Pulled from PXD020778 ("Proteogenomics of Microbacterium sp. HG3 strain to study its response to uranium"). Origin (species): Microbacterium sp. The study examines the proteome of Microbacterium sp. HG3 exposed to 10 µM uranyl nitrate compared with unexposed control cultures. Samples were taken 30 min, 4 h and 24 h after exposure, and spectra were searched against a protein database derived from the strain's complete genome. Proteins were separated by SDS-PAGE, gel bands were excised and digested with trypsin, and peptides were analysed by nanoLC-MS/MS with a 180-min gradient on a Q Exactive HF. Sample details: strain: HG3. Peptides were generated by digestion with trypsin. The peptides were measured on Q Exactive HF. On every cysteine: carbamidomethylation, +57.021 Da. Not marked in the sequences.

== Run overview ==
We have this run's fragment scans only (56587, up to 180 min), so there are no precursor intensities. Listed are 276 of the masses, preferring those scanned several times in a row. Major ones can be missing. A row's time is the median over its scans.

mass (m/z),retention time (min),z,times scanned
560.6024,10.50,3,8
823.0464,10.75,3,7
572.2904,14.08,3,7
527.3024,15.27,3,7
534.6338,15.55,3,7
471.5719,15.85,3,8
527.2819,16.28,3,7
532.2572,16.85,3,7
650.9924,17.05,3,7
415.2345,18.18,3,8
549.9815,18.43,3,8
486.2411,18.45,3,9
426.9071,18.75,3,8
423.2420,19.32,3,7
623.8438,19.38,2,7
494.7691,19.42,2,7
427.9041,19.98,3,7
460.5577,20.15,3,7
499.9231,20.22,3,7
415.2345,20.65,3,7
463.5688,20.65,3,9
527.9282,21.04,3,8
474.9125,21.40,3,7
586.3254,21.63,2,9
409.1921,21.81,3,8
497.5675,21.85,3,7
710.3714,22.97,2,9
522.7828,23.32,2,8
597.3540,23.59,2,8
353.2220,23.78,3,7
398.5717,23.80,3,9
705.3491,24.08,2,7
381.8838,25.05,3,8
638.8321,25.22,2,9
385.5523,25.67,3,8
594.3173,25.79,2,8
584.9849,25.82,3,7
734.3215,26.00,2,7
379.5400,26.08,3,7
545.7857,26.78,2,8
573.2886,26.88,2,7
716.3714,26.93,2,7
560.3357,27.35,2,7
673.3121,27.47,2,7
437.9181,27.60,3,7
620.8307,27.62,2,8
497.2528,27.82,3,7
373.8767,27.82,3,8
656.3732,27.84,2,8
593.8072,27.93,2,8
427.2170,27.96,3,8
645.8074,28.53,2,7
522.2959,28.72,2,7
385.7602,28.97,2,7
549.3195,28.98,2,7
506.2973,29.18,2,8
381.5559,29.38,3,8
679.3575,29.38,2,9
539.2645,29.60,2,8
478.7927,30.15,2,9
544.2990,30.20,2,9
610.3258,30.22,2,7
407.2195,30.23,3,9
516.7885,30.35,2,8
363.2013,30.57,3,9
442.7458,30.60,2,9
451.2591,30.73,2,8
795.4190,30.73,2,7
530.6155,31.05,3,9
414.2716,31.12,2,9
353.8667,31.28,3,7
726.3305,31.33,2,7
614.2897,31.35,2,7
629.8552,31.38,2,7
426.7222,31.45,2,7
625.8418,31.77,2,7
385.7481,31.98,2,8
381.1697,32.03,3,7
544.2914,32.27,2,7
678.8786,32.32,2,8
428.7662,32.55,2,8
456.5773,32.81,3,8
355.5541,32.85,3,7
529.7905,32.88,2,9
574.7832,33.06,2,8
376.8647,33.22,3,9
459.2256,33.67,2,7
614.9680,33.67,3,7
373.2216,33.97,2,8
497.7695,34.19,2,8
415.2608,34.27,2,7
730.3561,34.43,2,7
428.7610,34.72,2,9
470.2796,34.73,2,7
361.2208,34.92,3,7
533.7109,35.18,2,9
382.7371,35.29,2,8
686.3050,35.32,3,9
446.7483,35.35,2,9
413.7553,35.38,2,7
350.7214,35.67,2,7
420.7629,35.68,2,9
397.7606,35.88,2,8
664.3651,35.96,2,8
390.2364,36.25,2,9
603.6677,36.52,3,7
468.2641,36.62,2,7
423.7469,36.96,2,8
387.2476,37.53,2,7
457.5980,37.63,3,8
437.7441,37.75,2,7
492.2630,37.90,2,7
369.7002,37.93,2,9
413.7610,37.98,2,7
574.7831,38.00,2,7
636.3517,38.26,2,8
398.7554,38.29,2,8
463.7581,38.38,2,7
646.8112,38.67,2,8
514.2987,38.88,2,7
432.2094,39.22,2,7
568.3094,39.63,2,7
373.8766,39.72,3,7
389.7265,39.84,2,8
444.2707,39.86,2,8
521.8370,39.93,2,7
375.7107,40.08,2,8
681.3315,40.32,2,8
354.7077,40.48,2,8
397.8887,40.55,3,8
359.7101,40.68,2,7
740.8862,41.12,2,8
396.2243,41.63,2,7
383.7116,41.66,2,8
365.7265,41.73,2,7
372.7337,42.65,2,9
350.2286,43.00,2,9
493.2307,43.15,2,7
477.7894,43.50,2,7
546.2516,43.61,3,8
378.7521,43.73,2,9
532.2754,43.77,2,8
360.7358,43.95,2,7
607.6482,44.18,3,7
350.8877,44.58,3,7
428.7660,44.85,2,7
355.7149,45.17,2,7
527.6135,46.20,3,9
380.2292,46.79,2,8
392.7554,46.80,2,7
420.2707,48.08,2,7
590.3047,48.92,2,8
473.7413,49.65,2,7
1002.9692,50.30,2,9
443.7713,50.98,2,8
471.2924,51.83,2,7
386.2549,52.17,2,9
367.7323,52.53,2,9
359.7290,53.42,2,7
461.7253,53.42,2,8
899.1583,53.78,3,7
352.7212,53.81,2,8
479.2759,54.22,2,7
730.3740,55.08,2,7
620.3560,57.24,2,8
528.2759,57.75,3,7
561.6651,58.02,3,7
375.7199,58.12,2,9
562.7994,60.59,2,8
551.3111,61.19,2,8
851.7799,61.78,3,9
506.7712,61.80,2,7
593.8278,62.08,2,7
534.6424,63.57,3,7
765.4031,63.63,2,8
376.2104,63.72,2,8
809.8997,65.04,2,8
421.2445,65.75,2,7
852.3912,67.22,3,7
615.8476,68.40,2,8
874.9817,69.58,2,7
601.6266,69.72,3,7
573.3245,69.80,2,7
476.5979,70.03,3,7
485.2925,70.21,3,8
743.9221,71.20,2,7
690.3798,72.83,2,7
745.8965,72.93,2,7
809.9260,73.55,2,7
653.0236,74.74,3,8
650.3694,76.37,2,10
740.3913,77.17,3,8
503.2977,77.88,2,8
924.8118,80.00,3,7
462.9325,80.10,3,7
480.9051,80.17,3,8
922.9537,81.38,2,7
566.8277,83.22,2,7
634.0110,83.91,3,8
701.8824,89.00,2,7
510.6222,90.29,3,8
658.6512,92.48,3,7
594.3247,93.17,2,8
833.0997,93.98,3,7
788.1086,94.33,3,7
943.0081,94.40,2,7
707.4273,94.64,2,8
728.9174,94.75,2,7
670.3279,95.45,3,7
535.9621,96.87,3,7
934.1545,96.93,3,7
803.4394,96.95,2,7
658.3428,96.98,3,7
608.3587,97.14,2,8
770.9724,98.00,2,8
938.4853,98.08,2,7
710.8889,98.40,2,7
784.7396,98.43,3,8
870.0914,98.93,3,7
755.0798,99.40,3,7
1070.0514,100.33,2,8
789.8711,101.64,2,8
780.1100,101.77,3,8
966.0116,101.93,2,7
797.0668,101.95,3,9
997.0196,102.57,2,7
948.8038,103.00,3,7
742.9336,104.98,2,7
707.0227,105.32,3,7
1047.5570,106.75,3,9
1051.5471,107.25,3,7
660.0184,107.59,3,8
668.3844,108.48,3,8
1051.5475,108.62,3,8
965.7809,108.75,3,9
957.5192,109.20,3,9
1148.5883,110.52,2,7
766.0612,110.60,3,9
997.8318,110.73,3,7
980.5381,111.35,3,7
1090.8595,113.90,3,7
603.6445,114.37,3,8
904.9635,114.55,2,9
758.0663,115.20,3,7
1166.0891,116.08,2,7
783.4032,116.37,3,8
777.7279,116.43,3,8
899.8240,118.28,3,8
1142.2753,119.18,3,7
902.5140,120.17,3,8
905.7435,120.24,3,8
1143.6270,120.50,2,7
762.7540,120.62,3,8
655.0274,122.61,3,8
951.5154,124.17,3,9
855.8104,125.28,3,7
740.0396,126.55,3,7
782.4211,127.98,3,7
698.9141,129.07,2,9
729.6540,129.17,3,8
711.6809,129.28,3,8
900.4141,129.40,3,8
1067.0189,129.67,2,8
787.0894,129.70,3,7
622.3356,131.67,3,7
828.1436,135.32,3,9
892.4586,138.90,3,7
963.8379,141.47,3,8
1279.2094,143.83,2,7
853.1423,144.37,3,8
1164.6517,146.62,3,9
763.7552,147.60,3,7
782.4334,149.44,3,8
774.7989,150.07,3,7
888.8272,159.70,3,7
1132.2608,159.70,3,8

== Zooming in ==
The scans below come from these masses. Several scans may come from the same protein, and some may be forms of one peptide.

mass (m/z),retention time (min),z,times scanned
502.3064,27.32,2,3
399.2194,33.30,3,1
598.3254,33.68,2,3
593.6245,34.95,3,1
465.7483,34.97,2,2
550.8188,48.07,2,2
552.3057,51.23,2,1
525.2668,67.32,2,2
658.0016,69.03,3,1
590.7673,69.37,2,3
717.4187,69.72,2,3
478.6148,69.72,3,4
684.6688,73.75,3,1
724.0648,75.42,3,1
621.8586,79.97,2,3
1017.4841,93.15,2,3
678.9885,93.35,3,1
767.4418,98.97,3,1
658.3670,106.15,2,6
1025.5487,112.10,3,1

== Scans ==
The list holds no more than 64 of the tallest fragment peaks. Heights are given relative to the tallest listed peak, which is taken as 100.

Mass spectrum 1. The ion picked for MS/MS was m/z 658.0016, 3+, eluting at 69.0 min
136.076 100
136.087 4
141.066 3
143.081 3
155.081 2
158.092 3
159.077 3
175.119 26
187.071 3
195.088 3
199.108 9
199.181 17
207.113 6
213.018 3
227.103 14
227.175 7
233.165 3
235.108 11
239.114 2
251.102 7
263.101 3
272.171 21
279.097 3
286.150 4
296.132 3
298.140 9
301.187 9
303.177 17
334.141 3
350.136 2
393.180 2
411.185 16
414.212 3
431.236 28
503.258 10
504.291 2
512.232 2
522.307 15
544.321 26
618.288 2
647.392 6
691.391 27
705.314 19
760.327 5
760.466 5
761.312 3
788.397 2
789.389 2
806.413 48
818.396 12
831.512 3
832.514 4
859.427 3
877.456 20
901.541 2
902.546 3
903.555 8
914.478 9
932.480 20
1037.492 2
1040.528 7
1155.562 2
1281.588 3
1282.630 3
Labelled peaks:
| m/z | ion |
|---|---|
| 175.119 | y1 +R |
| 303.177 | y2 +Q |
| 431.236 | y3 +Q |
| 544.321 | y4 +L |
| 691.391 | y5 +F |
| 806.413 | y6 +D |
| 877.456 | y7 +A |
| 1040.528 | y8 +Y |
| 1155.562 | y9 +D |
| 227.175 | b2 +LL |
| 522.307 | b5 +GHT |
| 932.480 | b9 |
| 1281.588 | b12 +YAD |
| 158.092 | y1-NH3 |
| 286.150 | y2-NH3 |
| 414.212 | y3-NH3 |
| 788.397 | y6-H2O |
| 789.389 | y6-NH3 |
| 859.427 | y7-H2O |
| 504.291 | b5-H2O |
| 914.478 | b9-H2O |
| 199.181 | a2 |
| 159.077 | internal AD-CO |
| 187.071 | internal AD |
| 195.088 | internal GH |
| 199.108 | internal TP |
| 207.113 | internal YA-CO |
| 235.108 | internal YA |
| 239.114 | internal HT |
| 251.102 | internal DY-CO |
| 263.101 | internal DF |
| 279.097 | internal DY |
| 334.141 | internal ADF |
| 350.136 | internal DYA |
| 411.185 | internal PPTD |
| 136.076 | imm. Y |
Best match: LLGHTPPTDYADFLQQR
Reliability: 99%
Apparently also in the isolation window: FKEISEAYSVLSDAEQR/3 at m/z 658.00, with y4 503.258, y5 618.288, y6 705.314, y7 818.396

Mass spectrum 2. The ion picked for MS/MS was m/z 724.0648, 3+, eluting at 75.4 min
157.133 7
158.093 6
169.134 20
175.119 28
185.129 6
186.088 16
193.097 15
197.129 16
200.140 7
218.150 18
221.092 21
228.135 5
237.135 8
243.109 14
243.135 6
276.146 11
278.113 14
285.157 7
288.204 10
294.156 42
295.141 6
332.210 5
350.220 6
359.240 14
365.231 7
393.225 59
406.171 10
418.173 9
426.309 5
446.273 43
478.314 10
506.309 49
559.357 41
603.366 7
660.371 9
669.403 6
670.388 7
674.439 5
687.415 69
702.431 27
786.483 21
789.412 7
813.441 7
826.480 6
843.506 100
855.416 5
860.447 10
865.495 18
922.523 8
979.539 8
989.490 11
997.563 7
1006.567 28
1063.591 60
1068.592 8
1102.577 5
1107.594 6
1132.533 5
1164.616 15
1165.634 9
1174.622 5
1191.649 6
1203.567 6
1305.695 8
Labelled peaks:
| m/z | ion |
|---|---|
| 175.119 | y1 +R |
| 288.204 | y2 +L |
| 359.240 | y3 +A |
| 446.273 | y4 +S |
| 559.357 | y5 +L |
| 687.415 | y6 +Q |
| 786.483 | y7 +V |
| 843.506 | y8 +G |
| 1006.567 | y9 +Y |
| 1063.591 | y10 +G |
| 1191.649 | y11 +Q |
| 1305.695 | y13 +GG |
| 294.156 | b3 +GVH |
| 393.225 | b4 +V |
| 506.309 | b5 +L |
| 603.366 | b6 +P |
| 702.431 | b7 +V |
| 865.495 | b8 +Y |
| 922.523 | b9 +G |
| 979.539 | b10 +G |
| 1107.594 | b11 +Q |
| 1164.616 | b12 +G |
| 158.093 | y1-NH3 |
| 669.403 | y6-H2O |
| 670.388 | y6-NH3 |
| 826.480 | y8-NH3 |
| 1174.622 | y11-NH3 |
| 276.146 | b3-H2O |
| 365.231 | a4 |
| 478.314 | a5 |
| 674.439 | a7 |
| 157.133 | internal AL-CO |
| 169.134 | internal PV-CO |
| 185.129 | internal AL |
| 186.088 | internal GQ |
| 193.097 | internal YG-CO |
| 197.129 | internal PV |
| 200.140 | internal VQ-CO |
| 221.092 | internal YG |
| 228.135 | internal VQ |
| 237.135 | internal VH |
| 243.109 | internal GGQ |
| 278.113 | internal YGG |
| 285.157 | internal GVQ |
| 350.220 | internal HVL |
| 406.171 | internal YGGQ |
Best match: GVHVLPVYGGQGYGVQLSALR
Reliability: 99%

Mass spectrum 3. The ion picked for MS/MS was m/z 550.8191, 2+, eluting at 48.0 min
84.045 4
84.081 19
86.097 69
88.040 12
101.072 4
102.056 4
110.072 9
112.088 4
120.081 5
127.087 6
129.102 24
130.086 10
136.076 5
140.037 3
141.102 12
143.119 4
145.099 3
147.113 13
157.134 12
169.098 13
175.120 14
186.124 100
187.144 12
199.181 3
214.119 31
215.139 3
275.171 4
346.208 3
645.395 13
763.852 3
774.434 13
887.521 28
Labelled peaks:
| m/z | ion |
|---|---|
| 147.113 | y1 +K |
| 645.395 | y6 |
| 774.434 | y7 +E |
| 887.521 | y8 +I |
| 214.119 | b2 +NV |
| 129.102 | y1-H2O |
| 130.086 | y1-NH3 |
| 186.124 | a2 |
| 84.045 | imm. E-H2O |
| 84.081 | imm. K-NH3 |
| 86.097 | imm. L/I |
| 101.072 | imm. Q |
| 102.056 | imm. E |
Best match: NVIEGQLSLK
Reliability: 90%

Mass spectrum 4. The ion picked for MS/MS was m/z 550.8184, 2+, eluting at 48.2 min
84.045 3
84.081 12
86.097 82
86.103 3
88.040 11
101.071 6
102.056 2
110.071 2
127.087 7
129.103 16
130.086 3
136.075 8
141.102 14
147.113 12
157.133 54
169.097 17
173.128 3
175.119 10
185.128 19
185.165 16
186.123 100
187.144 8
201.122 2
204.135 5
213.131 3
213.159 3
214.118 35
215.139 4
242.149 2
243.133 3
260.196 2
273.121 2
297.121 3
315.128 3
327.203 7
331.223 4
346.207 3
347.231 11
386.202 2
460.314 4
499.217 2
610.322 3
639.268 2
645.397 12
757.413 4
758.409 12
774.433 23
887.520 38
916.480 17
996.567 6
Same precursor as scan 3 and at about the same time. Recurring here: scan 3's b2, y1, y6, y7 and y8.
Labelled peaks:
| m/z | ion |
|---|---|
| 147.113 | y1 +K |
| 260.196 | y2 +L |
| 347.231 | y3 +S |
| 460.314 | y4 +L |
| 645.397 | y6 +GQ |
| 774.433 | y7 +E |
| 887.520 | y8 +I |
| 214.118 | b2 +NV |
| 327.203 | b3 +I |
| 129.103 | y1-H2O |
| 130.086 | y1-NH3 |
| 757.413 | y7-NH3 |
| 186.123 | a2 |
| 173.128 | internal LS-CO |
| 185.165 | internal VI-CO |
| 201.122 | internal LS |
| 213.159 | internal VI |
| 215.139 | internal IE-CO |
| 242.149 | internal QL |
| 243.133 | internal IE |
| 297.121 | internal EGQ-H2O |
| 315.128 | internal EGQ |
| 386.202 | internal GQLS |
| 84.045 | imm. E-H2O |
| 84.081 | imm. K-NH3 |
| 86.097 | imm. L/I |
| 101.071 | imm. Q |
| 102.056 | imm. E |
Best match: NVIEGQLSLK
Reliability: 99%

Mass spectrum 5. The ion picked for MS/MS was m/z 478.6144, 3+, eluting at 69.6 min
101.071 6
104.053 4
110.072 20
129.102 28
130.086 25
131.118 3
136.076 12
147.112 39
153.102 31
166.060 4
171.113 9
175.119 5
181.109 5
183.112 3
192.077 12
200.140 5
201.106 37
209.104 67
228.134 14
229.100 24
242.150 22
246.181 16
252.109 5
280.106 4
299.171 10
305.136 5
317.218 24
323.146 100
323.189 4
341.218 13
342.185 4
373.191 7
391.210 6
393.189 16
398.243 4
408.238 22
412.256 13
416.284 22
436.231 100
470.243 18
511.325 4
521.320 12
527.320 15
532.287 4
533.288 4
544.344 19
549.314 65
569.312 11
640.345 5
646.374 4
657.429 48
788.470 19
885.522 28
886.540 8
Labelled peaks:
| m/z | ion |
|---|---|
| 147.112 | y1 +K |
| 246.181 | y2 +V |
| 317.218 | y3 +A |
| 416.284 | y4 +V |
| 544.344 | y5 +Q |
| 657.429 | y6 +L |
| 788.470 | y7 +M |
| 885.522 | y8 +P |
| 209.104 | b2 +AH |
| 323.146 | b3 +N |
| 436.231 | b4 +L |
| 549.314 | b5 +L |
| 129.102 | y1-H2O |
| 130.086 | y1-NH3 |
| 527.320 | y5-NH3 |
| 305.136 | b3-H2O |
| 532.287 | b5-NH3 |
| 181.109 | a2 |
| 408.238 | a4 |
| 521.320 | a5 |
| 171.113 | internal VA |
| 200.140 | internal NL-CO |
| 201.106 | internal PM-CO |
| 228.134 | internal NL |
| 229.100 | internal PM |
| 242.150 | internal LQ |
| 252.109 | internal HN |
| 299.171 | internal QVA |
| 341.218 | internal NLL |
| 342.185 | internal LPM |
| 373.191 | internal MLQ |
| 398.243 | internal QVAV |
| 412.256 | internal LQVA |
| 470.243 | internal PMLQ |
| 569.312 | internal PMLQV |
| 640.345 | internal PMLQVA |
| 101.071 | imm. Q |
| 104.053 | imm. M |
| 110.072 | imm. H |
Best match: AHNLLPMLQVAVK
Reliability: 99%

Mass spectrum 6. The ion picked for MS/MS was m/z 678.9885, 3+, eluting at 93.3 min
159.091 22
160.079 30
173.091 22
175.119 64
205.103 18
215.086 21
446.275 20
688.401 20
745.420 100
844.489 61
Labelled peaks:
| m/z | ion |
|---|---|
| 175.119 | y1 +R |
| 446.275 | y4 +SAL |
| 688.401 | y6 +LE |
| 745.420 | y7 +G |
| 844.489 | y8 +V |
| 159.091 | imm. W |
Best match: ACEWQAAANGMVGLESALR with an M+1 precursor
Reliability: 50%
Next best: ACEWQAAAN(deam)GMVGLESALR - 40%

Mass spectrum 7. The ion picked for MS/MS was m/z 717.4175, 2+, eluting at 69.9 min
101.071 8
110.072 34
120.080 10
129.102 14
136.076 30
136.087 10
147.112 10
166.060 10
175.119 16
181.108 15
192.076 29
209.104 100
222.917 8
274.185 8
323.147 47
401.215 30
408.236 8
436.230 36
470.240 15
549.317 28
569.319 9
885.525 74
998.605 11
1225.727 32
Same neutral mass as scan 5, at another charge and at about the same time. The peaks in common include that scan's b2, b3, b4, b5, y1 and y8.
Labelled peaks:
| m/z | ion |
|---|---|
| 147.112 | y1 +K |
| 885.525 | y8 |
| 998.605 | y9 +L |
| 1225.727 | y11 +NL |
| 209.104 | b2 +AH |
| 323.147 | b3 +N |
| 436.230 | b4 +L |
| 549.317 | b5 +L |
| 129.102 | y1-H2O |
| 181.108 | a2 |
| 408.236 | a4 |
| 470.240 | internal PMLQ |
| 101.071 | imm. Q |
| 110.072 | imm. H |
Best match: AHNLLPMLQVAVK
Reliability: 90%

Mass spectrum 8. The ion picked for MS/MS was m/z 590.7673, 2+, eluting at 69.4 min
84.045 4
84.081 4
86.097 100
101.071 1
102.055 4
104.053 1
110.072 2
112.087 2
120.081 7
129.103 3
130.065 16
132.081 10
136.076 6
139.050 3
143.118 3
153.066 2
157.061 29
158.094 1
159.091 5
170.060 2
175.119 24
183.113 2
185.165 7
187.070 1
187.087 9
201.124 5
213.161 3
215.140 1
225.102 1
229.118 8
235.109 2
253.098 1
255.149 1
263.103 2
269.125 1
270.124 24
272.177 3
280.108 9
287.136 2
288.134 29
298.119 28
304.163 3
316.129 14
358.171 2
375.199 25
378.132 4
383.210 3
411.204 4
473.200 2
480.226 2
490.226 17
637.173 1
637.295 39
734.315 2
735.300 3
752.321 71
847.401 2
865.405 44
Labelled peaks:
| m/z | ion |
|---|---|
| 175.119 | y1 +R |
| 304.163 | y2 +E |
| 375.199 | y3 +A |
| 490.226 | y4 +D |
| 637.295 | y5 +F |
| 752.321 | y6 +D |
| 865.405 | y7 +I |
| 316.129 | b2 +EW |
| 158.094 | y1-NH3 |
| 287.136 | y2-NH3 |
| 358.171 | y3-NH3 |
| 473.200 | y4-NH3 |
| 734.315 | y6-H2O |
| 735.300 | y6-NH3 |
| 847.401 | y7-H2O |
| 298.119 | b2-H2O |
| 411.204 | b3-H2O |
| 102.055 | a1 |
| 288.134 | a2 |
| 187.070 | internal DA |
| 201.124 | internal ID-CO |
| 229.118 | internal ID |
| 235.109 | internal DF-CO |
| 263.103 | internal DF |
| 378.132 | internal DFD |
| 84.045 | imm. E-H2O |
| 86.097 | imm. L/I |
| 112.087 | imm. R-NH3 |
| 120.081 | imm. F |
| 159.091 | imm. W |
Best match: EWIDFDAER
Reliability: 99%

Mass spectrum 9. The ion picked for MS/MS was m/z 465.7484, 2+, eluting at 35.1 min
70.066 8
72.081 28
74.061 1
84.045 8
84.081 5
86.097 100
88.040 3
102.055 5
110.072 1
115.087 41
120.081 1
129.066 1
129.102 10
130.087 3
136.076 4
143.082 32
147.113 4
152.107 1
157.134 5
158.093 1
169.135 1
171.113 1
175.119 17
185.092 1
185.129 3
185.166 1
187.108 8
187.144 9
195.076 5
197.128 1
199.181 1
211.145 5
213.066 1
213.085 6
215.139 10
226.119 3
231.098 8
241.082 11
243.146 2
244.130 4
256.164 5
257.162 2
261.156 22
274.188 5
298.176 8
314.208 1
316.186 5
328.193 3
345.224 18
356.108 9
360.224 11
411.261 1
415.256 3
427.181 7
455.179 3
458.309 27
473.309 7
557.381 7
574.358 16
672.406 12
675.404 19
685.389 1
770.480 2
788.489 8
Labelled peaks:
| m/z | ion |
|---|---|
| 175.119 | y1 +R |
| 274.188 | y2 +V |
| 345.224 | y3 +A |
| 458.309 | y4 +L |
| 557.381 | y5 +V |
| 672.406 | y6 +D |
| 158.093 | y1-NH3 |
| 257.162 | y2-NH3 |
| 241.082 | b2-H2O |
| 356.108 | b3-H2O |
| 455.179 | b4-H2O |
| 102.055 | a1 |
| 231.098 | a2 |
| 157.134 | internal LA-CO |
| 171.113 | internal AV |
| 185.129 | internal LA |
| 72.081 | imm. V |
| 84.045 | imm. E-H2O |
| 86.097 | imm. L/I |
| 88.040 | imm. D |
Best match: EEDVLAVR
Reliability: 99%
Apparently also in the isolation window: AALTTLVNK/2 at m/z 465.78, with b2 143.082, y1 147.113, b3 256.164, y2 261.156, y3 360.224, y4 473.309, y5 574.358, y6 675.404, y7 788.489

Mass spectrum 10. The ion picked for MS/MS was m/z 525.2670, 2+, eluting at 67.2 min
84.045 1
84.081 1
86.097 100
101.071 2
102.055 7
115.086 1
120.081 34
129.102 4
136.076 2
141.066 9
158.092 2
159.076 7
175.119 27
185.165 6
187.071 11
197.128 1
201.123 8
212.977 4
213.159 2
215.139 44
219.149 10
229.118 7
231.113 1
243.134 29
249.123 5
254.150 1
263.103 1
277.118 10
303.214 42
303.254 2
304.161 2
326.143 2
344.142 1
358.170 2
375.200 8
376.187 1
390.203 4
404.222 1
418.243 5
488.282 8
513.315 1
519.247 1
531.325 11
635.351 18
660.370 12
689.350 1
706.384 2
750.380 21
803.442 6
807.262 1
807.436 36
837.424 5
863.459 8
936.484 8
Labelled peaks:
| m/z | ion |
|---|---|
| 175.119 | y1 +R |
| 304.161 | y2 +E |
| 375.200 | y3 +A |
| 488.282 | y4 +L |
| 635.351 | y5 +F |
| 750.380 | y6 +D |
| 863.459 | y7 +L |
| 187.071 | b2 +AD |
| 158.092 | y1-NH3 |
| 358.170 | y3-NH3 |
| 159.076 | a2 |
| 201.123 | internal DL-CO |
| 229.118 | internal DL |
| 263.103 | internal DF |
| 376.187 | internal LDF |
| 84.045 | imm. E-H2O |
| 86.097 | imm. L/I |
| 102.055 | imm. E |
| 120.081 | imm. F |
Best match: ADLDFLAER
Reliability: 99%

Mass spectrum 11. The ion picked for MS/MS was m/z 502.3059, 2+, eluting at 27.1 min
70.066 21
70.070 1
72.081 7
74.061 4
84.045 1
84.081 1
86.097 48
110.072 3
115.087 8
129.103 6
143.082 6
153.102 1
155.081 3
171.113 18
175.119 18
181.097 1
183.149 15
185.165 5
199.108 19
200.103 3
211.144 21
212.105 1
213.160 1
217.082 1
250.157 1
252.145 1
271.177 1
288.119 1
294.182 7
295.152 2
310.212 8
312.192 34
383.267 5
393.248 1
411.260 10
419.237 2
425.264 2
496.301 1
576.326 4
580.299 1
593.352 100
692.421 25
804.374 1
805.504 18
Labelled peaks:
| m/z | ion |
|---|---|
| 175.119 | y1 +R |
| 425.264 | y3 +IH |
| 496.301 | y4 +A |
| 593.352 | y5 +P |
| 805.504 | y7 +IV |
| 199.108 | b2 +TP |
| 312.192 | b3 +I |
| 411.260 | b4 +V |
| 295.152 | y2-NH3 |
| 576.326 | y5-NH3 |
| 181.097 | b2-H2O |
| 294.182 | b3-H2O |
| 393.248 | b4-H2O |
| 74.061 | a1 |
| 171.113 | a2 |
| 383.267 | a4 |
| 183.149 | internal PI-CO |
| 185.165 | internal IV-CO |
| 211.144 | internal PI |
| 213.160 | internal IV |
| 310.212 | internal PIV |
| 70.066 | imm. P |
| 72.081 | imm. V |
| 86.097 | imm. L/I |
| 110.072 | imm. H |
Best match: TPIVPAIHR
Reliability: 99%

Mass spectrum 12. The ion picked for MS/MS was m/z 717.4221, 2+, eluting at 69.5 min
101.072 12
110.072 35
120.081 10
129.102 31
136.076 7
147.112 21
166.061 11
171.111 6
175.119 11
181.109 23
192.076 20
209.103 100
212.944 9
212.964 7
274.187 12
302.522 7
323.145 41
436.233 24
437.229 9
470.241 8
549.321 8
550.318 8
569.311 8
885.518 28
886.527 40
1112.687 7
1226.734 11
Same neutral mass as scan 5, at another charge and at about the same time. Recurring here: that scan's b2, b3, b4, b5, y1 and y8.
Labelled peaks:
| m/z | ion |
|---|---|
| 147.112 | y1 +K |
| 885.518 | y8 |
| 209.103 | b2 +AH |
| 323.145 | b3 +N |
| 436.233 | b4 +L |
| 549.321 | b5 +L |
| 129.102 | y1-H2O |
| 437.229 | b8-NH3 2+ |
| 550.318 | b10-H2O 2+ |
| 181.109 | a2 |
| 171.111 | internal VA |
| 470.241 | internal PMLQ |
| 569.311 | internal PMLQV |
| 101.072 | imm. Q |
| 110.072 | imm. H |
Best match: AHNLLPMLQVAVK
Reliability: 90%

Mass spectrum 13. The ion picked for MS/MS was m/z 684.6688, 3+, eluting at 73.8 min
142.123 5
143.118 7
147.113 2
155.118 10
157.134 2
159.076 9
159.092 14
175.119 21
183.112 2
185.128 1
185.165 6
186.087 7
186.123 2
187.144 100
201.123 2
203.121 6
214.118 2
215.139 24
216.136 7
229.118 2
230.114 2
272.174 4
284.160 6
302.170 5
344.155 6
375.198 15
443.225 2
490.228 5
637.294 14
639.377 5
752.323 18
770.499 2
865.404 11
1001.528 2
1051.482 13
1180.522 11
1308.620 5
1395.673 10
Relative to scan 8, this peptide measures about 871.46 Da heavier. The peaks in common include scan 8's y1, y3, y4, y5, y6 and y7.
Labelled peaks:
| m/z | ion |
|---|---|
| 175.119 | y1 +R |
| 375.198 | y3 +AE |
| 490.228 | y4 +D |
| 637.294 | y5 +F |
| 752.323 | y6 +D |
| 865.404 | y7 +I |
| 1051.482 | y8 +W |
| 1180.522 | y9 +E |
| 1308.620 | y10 +K |
| 215.139 | b2 +TL |
| 302.170 | b3 +S |
| 1001.528 | b10 |
| 284.160 | b3-H2O |
| 187.144 | a2 |
| 159.076 | internal SA |
| 183.112 | internal LS-H2O |
| 186.087 | internal AN |
| 186.123 | internal NV-CO |
| 201.123 | internal LS |
| 214.118 | internal NV |
| 216.136 | internal SK |
| 229.118 | internal ID |
| 230.114 | internal SAA |
| 344.155 | internal SAAN |
| 159.092 | imm. W |
Best match: TLSAANVSKEWIDFDAER
Reliability: 90%

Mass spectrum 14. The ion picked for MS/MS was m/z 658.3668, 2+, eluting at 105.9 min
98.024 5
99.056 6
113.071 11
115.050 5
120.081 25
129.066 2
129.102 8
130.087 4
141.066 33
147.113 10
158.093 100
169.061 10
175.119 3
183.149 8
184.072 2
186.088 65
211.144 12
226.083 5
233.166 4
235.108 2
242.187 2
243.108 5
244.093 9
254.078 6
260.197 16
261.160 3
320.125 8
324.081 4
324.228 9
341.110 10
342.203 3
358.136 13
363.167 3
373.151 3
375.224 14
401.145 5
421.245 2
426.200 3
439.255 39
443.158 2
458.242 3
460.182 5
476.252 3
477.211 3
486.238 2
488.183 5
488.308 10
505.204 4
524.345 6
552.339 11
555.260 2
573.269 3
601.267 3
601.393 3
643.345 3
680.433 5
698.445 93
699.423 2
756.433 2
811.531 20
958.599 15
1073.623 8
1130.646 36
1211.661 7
Labelled peaks:
| m/z | ion |
|---|---|
| 147.113 | y1 +K |
| 260.197 | y2 +L |
| 375.224 | y3 +D |
| 488.308 | y4 +L |
| 601.393 | y5 +L |
| 698.445 | y6 +P |
| 811.531 | y7 +L |
| 958.599 | y8 +F |
| 1073.623 | y9 +D |
| 1130.646 | y10 +G |
| 186.088 | b2 +NA |
| 243.108 | b3 +G |
| 358.136 | b4 +D |
| 505.204 | b5 +F |
| 129.102 | y1-H2O |
| 130.087 | y1-NH3 |
| 242.187 | y2-H2O |
| 680.433 | y6-H2O |
| 169.061 | b2-NH3 |
| 226.083 | b3-NH3 |
| 341.110 | b4-NH3 |
| 488.183 | b5-NH3 |
| 601.267 | b6-NH3 |
| 158.093 | a2 |
| 477.211 | a5 |
| 129.066 | internal AG |
| 183.149 | internal LP-CO |
| 211.144 | internal LP |
| 233.166 | internal FL-CO |
| 244.093 | internal AGD |
| 261.160 | internal FL |
| 320.125 | internal GDF |
| 324.228 | internal LPL |
| 342.203 | internal LLD |
| 439.255 | internal PLLD |
| 552.339 | internal PLLDL |
| 120.081 | imm. F |
Best match: NAGDFLPLLDLK
Reliability: 99%

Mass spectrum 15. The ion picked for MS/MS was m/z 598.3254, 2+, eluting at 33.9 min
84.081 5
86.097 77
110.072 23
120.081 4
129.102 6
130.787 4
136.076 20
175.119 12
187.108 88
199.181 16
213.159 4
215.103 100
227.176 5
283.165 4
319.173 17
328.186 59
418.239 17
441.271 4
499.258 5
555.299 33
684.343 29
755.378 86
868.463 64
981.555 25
Labelled peaks:
| m/z | ion |
|---|---|
| 175.119 | y1 +R |
| 319.173 | y3 +GS |
| 418.239 | y4 +V |
| 555.299 | y5 +H |
| 684.343 | y6 +E |
| 755.378 | y7 +A |
| 868.463 | y8 +L |
| 981.555 | y9 +L |
| 215.103 | b2 +DV |
| 328.186 | b3 +L |
| 441.271 | b4 +L |
| 187.108 | a2 |
| 199.181 | internal LL-CO |
| 213.159 | internal VL |
| 227.176 | internal LL |
| 86.097 | imm. L/I |
| 110.072 | imm. H |
Best match: DVLLAEHVGSR
Reliability: 99%

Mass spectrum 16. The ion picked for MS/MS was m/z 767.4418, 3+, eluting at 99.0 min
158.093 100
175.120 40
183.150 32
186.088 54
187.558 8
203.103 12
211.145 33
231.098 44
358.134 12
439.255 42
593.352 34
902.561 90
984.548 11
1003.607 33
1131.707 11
Against scan 14, this peptide measures about 984.58 Da heavier. The peaks in common include scan 14's b2 and b4. Moved by the same mass: that scan's y1 to 1131.707 (y10 here).
Labelled peaks:
| m/z | ion |
|---|---|
| 175.120 | y1 +R |
| 593.352 | y5 |
| 902.561 | y8 +PIV |
| 1003.607 | y9 +T |
| 1131.707 | y10 +K |
| 186.088 | b2 +NA |
| 358.134 | b4 +GD |
| 158.093 | a2 |
| 183.150 | internal LP-CO |
| 211.145 | internal LP |
| 439.255 | internal PLLD |
Best match: NAGDFLPLLDLKTPIVPAIHR
Reliability: 90%

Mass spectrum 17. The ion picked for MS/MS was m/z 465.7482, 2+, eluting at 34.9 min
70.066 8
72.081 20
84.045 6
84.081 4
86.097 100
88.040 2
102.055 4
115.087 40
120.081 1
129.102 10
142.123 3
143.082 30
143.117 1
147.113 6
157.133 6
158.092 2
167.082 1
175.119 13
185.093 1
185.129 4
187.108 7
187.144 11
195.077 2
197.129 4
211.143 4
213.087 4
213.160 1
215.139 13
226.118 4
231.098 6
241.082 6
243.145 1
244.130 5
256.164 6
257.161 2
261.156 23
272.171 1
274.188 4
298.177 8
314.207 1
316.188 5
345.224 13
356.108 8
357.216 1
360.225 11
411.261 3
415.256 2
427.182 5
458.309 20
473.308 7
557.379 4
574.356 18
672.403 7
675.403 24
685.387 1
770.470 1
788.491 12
Same precursor as scan 9 and at about the same time. The peaks in common include scan 9's y1, y2, y3, y4, y5 and y6.
Labelled peaks:
| m/z | ion |
|---|---|
| 175.119 | y1 +R |
| 274.188 | y2 +V |
| 345.224 | y3 +A |
| 458.309 | y4 +L |
| 557.379 | y5 +V |
| 672.403 | y6 +D |
| 158.092 | y1-NH3 |
| 257.161 | y2-NH3 |
| 241.082 | b2-H2O |
| 356.108 | b3-H2O |
| 102.055 | a1 |
| 231.098 | a2 |
| 157.133 | internal LA-CO |
| 185.129 | internal LA |
| 213.160 | internal VL |
| 72.081 | imm. V |
| 84.045 | imm. E-H2O |
| 86.097 | imm. L/I |
| 88.040 | imm. D |
Best match: EEDVLAVR
Reliability: 99%
Apparently also in the isolation window: AALTTLVNK/2 at m/z 465.78, with b2 143.082, y1 147.113, b3 256.164, y2 261.156, b4 357.216, y3 360.225, y4 473.308, y5 574.356, y6 675.403, y7 788.491

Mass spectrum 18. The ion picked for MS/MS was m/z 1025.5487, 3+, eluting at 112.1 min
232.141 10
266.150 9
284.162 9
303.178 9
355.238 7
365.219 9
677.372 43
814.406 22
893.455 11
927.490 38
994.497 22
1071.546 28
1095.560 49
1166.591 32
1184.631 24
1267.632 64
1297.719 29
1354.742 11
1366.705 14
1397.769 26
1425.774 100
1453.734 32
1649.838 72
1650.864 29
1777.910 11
Labelled peaks:
| m/z | ion |
|---|---|
| 232.141 | y2 +GR |
| 303.178 | y3 +A |
| 677.372 | y7 |
| 893.455 | y9 +TD |
| 994.497 | y10 +T |
| 1095.560 | y11 +T |
| 1166.591 | y12 +A |
| 1267.632 | y13 +T |
| 1366.705 | y14 +V |
| 1453.734 | y15 +S |
| 1649.838 | y17 +PV |
| 1777.910 | y19 +GA |
| 814.406 | b7 |
| 927.490 | b8 +L |
| 1071.546 | b10 +SG |
| 1184.631 | b11 +I |
| 1297.719 | b12 +L |
| 1354.742 | b13 +G |
| 1425.774 | b14 +A |
| 266.150 | internal PVS-H2O |
| 284.162 | internal PVS |
| 355.238 | internal ILGA |
Best match: RSEAQELLSGILGAPVSVTATTTDGLGFAGR
Reliability: 90%

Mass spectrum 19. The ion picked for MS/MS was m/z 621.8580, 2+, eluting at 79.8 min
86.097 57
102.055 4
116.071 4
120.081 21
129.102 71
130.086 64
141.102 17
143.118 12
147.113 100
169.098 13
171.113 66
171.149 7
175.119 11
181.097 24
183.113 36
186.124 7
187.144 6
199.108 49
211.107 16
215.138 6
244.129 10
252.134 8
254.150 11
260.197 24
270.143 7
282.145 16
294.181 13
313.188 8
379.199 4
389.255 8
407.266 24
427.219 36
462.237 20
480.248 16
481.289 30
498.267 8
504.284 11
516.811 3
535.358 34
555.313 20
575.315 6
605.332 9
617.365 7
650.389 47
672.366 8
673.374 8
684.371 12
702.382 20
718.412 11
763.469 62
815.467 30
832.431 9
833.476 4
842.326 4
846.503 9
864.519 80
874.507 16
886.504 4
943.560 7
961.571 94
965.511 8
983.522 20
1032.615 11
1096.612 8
Labelled peaks:
| m/z | ion |
|---|---|
| 147.113 | y1 +K |
| 260.197 | y2 +L |
| 407.266 | y3 +F |
| 535.358 | y4 +K |
| 650.389 | y5 +D |
| 763.469 | y6 +L |
| 864.519 | y7 +T |
| 961.571 | y8 +P |
| 481.289 | y8 2+ |
| 1032.615 | y9 +A |
| 516.811 | y9 2+ |
| 211.107 | b2 +(pyro)-QV |
| 282.145 | b3 +A |
| 379.199 | b4 +P |
| 480.248 | b5 +T |
| 983.522 | b9 |
| 1096.612 | b10 +L |
| 129.102 | y1-H2O |
| 130.086 | y1-NH3 |
| 389.255 | y3-H2O |
| 846.503 | y7-H2O |
| 943.560 | y8-H2O |
| 462.237 | b5-H2O |
| 575.315 | b6-H2O |
| 965.511 | b9-H2O |
| 183.113 | a2 |
| 254.150 | a3 |
| 141.102 | internal AP-CO |
| 143.118 | internal VA-CO |
| 169.098 | internal AP |
| 171.113 | internal VA |
| 181.097 | internal PT-H2O |
| 187.144 | internal TL-CO |
| 199.108 | internal PT |
| 215.138 | internal TL |
| 244.129 | internal DK |
| 252.134 | internal APT-H2O |
| 270.143 | internal APT |
| 427.219 | internal PTLD |
| 504.284 | internal LDKF |
| 555.313 | internal PTLDK |
| 702.382 | internal PTLDKF |
| 86.097 | imm. L/I |
| 120.081 | imm. F |
Best match: (pyro)-QVAPTLDKFLK
Reliability: 99%

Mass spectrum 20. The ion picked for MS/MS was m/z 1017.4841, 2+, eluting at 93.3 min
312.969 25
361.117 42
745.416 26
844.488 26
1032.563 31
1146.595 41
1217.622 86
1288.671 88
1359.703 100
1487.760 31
Labelled peaks:
| m/z | ion |
|---|---|
| 745.416 | y7 |
| 844.488 | y8 +V |
| 1032.563 | y10 +GM |
| 1146.595 | y11 +N |
| 1217.622 | y12 +A |
| 1288.671 | y13 +A |
| 1359.703 | y14 +A |
| 1487.760 | y15 +Q |
| 361.117 | b3 +ACE |
Best match: ACEWQAAANGMVGLESALR
Reliability: 99%

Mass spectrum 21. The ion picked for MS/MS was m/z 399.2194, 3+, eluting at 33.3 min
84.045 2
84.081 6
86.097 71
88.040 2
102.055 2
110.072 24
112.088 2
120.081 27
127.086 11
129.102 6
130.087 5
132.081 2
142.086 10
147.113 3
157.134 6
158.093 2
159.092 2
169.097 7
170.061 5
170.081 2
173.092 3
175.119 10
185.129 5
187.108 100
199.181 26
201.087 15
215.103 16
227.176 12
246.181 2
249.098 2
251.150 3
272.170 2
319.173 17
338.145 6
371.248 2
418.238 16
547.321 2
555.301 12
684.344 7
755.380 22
The same neutral mass as scan 15, in a different charge state. The peaks in common include scan 15's b2, y1, y3, y4, y5, y6 and y7.
Labelled peaks:
| m/z | ion |
|---|---|
| 175.119 | y1 +R |
| 319.173 | y3 +GS |
| 418.238 | y4 +V |
| 555.301 | y5 +H |
| 684.344 | y6 +E |
| 755.380 | y7 +A |
| 215.103 | b2 +DV |
| 158.093 | y1-NH3 |
| 88.040 | a1 |
| 187.108 | a2 |
| 157.134 | internal LA-CO |
| 173.092 | internal AE-CO |
| 185.129 | internal LA |
| 199.181 | internal LL-CO |
| 201.087 | internal AE |
| 227.176 | internal LL |
| 338.145 | internal AEH |
| 84.045 | imm. E-H2O |
| 86.097 | imm. L/I |
| 102.055 | imm. E |
| 110.072 | imm. H |
| 112.088 | imm. R-NH3 |
Best match: DVLLAEHVGSR
Reliability: 99%

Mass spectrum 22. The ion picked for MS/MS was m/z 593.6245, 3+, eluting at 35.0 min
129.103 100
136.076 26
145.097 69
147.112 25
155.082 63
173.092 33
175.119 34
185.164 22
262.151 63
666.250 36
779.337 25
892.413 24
Labelled peaks:
| m/z | ion |
|---|---|
| 175.119 | y1 +R |
| 262.151 | y2 +S |
| 666.250 | y5 +ECD |
| 779.337 | y6 +I |
| 892.413 | y7 +L |
| 173.092 | b2 +AT |
| 155.082 | b2-H2O |
| 145.097 | a2 |
Best match: ATAGTDEKLLIECDSR
Reliability: 90%

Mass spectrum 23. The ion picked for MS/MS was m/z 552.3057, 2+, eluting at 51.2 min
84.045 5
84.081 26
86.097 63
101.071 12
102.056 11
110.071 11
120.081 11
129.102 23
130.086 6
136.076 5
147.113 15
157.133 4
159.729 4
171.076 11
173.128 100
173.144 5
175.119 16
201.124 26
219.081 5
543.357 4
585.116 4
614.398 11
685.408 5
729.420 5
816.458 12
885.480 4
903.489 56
Labelled peaks:
| m/z | ion |
|---|---|
| 175.119 | y1 +R |
| 543.357 | y5 |
| 614.398 | y6 +A |
| 729.420 | y7 +D |
| 816.458 | y8 +S |
| 903.489 | y9 +S |
| 201.124 | b2 +TV |
| 885.480 | y9-H2O |
| 173.128 | a2 |
| 86.097 | imm. L/I |
Best match: TVSSDAAALLR
Reliability: 99%

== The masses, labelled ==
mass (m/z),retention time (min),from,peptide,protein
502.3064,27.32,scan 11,TPIVPAIHR,ROK family protein (A0AAD3X4Z5)
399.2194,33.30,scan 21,DVLLAEHVGSR,pyrC
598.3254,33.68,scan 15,DVLLAEHVGSR,pyrC
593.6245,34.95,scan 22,ATAGTDEKLLIECDSR,rnhA
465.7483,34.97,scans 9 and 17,EEDVLAVR,pyrC
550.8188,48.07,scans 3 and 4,NVIEGQLSLK,-
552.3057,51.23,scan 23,TVSSDAAALLR,-
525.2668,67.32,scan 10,ADLDFLAER,-
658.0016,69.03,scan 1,LLGHTPPTDYADFLQQR,-
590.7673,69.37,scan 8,EWIDFDAER,ROK family protein (A0AAD3X4Z5)
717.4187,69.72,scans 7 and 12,AHNLLPMLQVAVK,-
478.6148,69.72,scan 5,AHNLLPMLQVAVK,-
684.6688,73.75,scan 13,TLSAANVSKEWIDFDAER,ROK family protein (A0AAD3X4Z5)
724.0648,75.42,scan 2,GVHVLPVYGGQGYGVQLSALR,-
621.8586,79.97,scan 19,(pyro)-QVAPTLDKFLK,-
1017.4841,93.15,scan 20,ACEWQAAANGMVGLESALR,pyrC
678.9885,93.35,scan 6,ACEWQAAANGMVGLESALR with an M+1 precursor (uncertain),pyrC
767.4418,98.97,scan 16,NAGDFLPLLDLKTPIVPAIHR,ROK family protein (A0AAD3X4Z5)
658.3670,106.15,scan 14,NAGDFLPLLDLK,ROK family protein (A0AAD3X4Z5)
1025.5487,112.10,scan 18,RSEAQELLSGILGAPVSVTATTTDGLGFAGR,-

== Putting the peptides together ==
- Scans 6, 9, 15, 17, 20 and 21: 3 peptides of Dihydroorotase (pyrC, A0AAD3X5H9, Microbacterium maritypicum). These scans cover residues 216-226, 283-290 and 314-332 of its 434 residues.
- Scans 8, 11, 13, 14 and 16: 5 peptides of ROK family protein (F6W70_09005, A0AAD3X4Z5, Microbacterium maritypicum). These scans cover residues 77-94 and 214-234 of its 248 residues.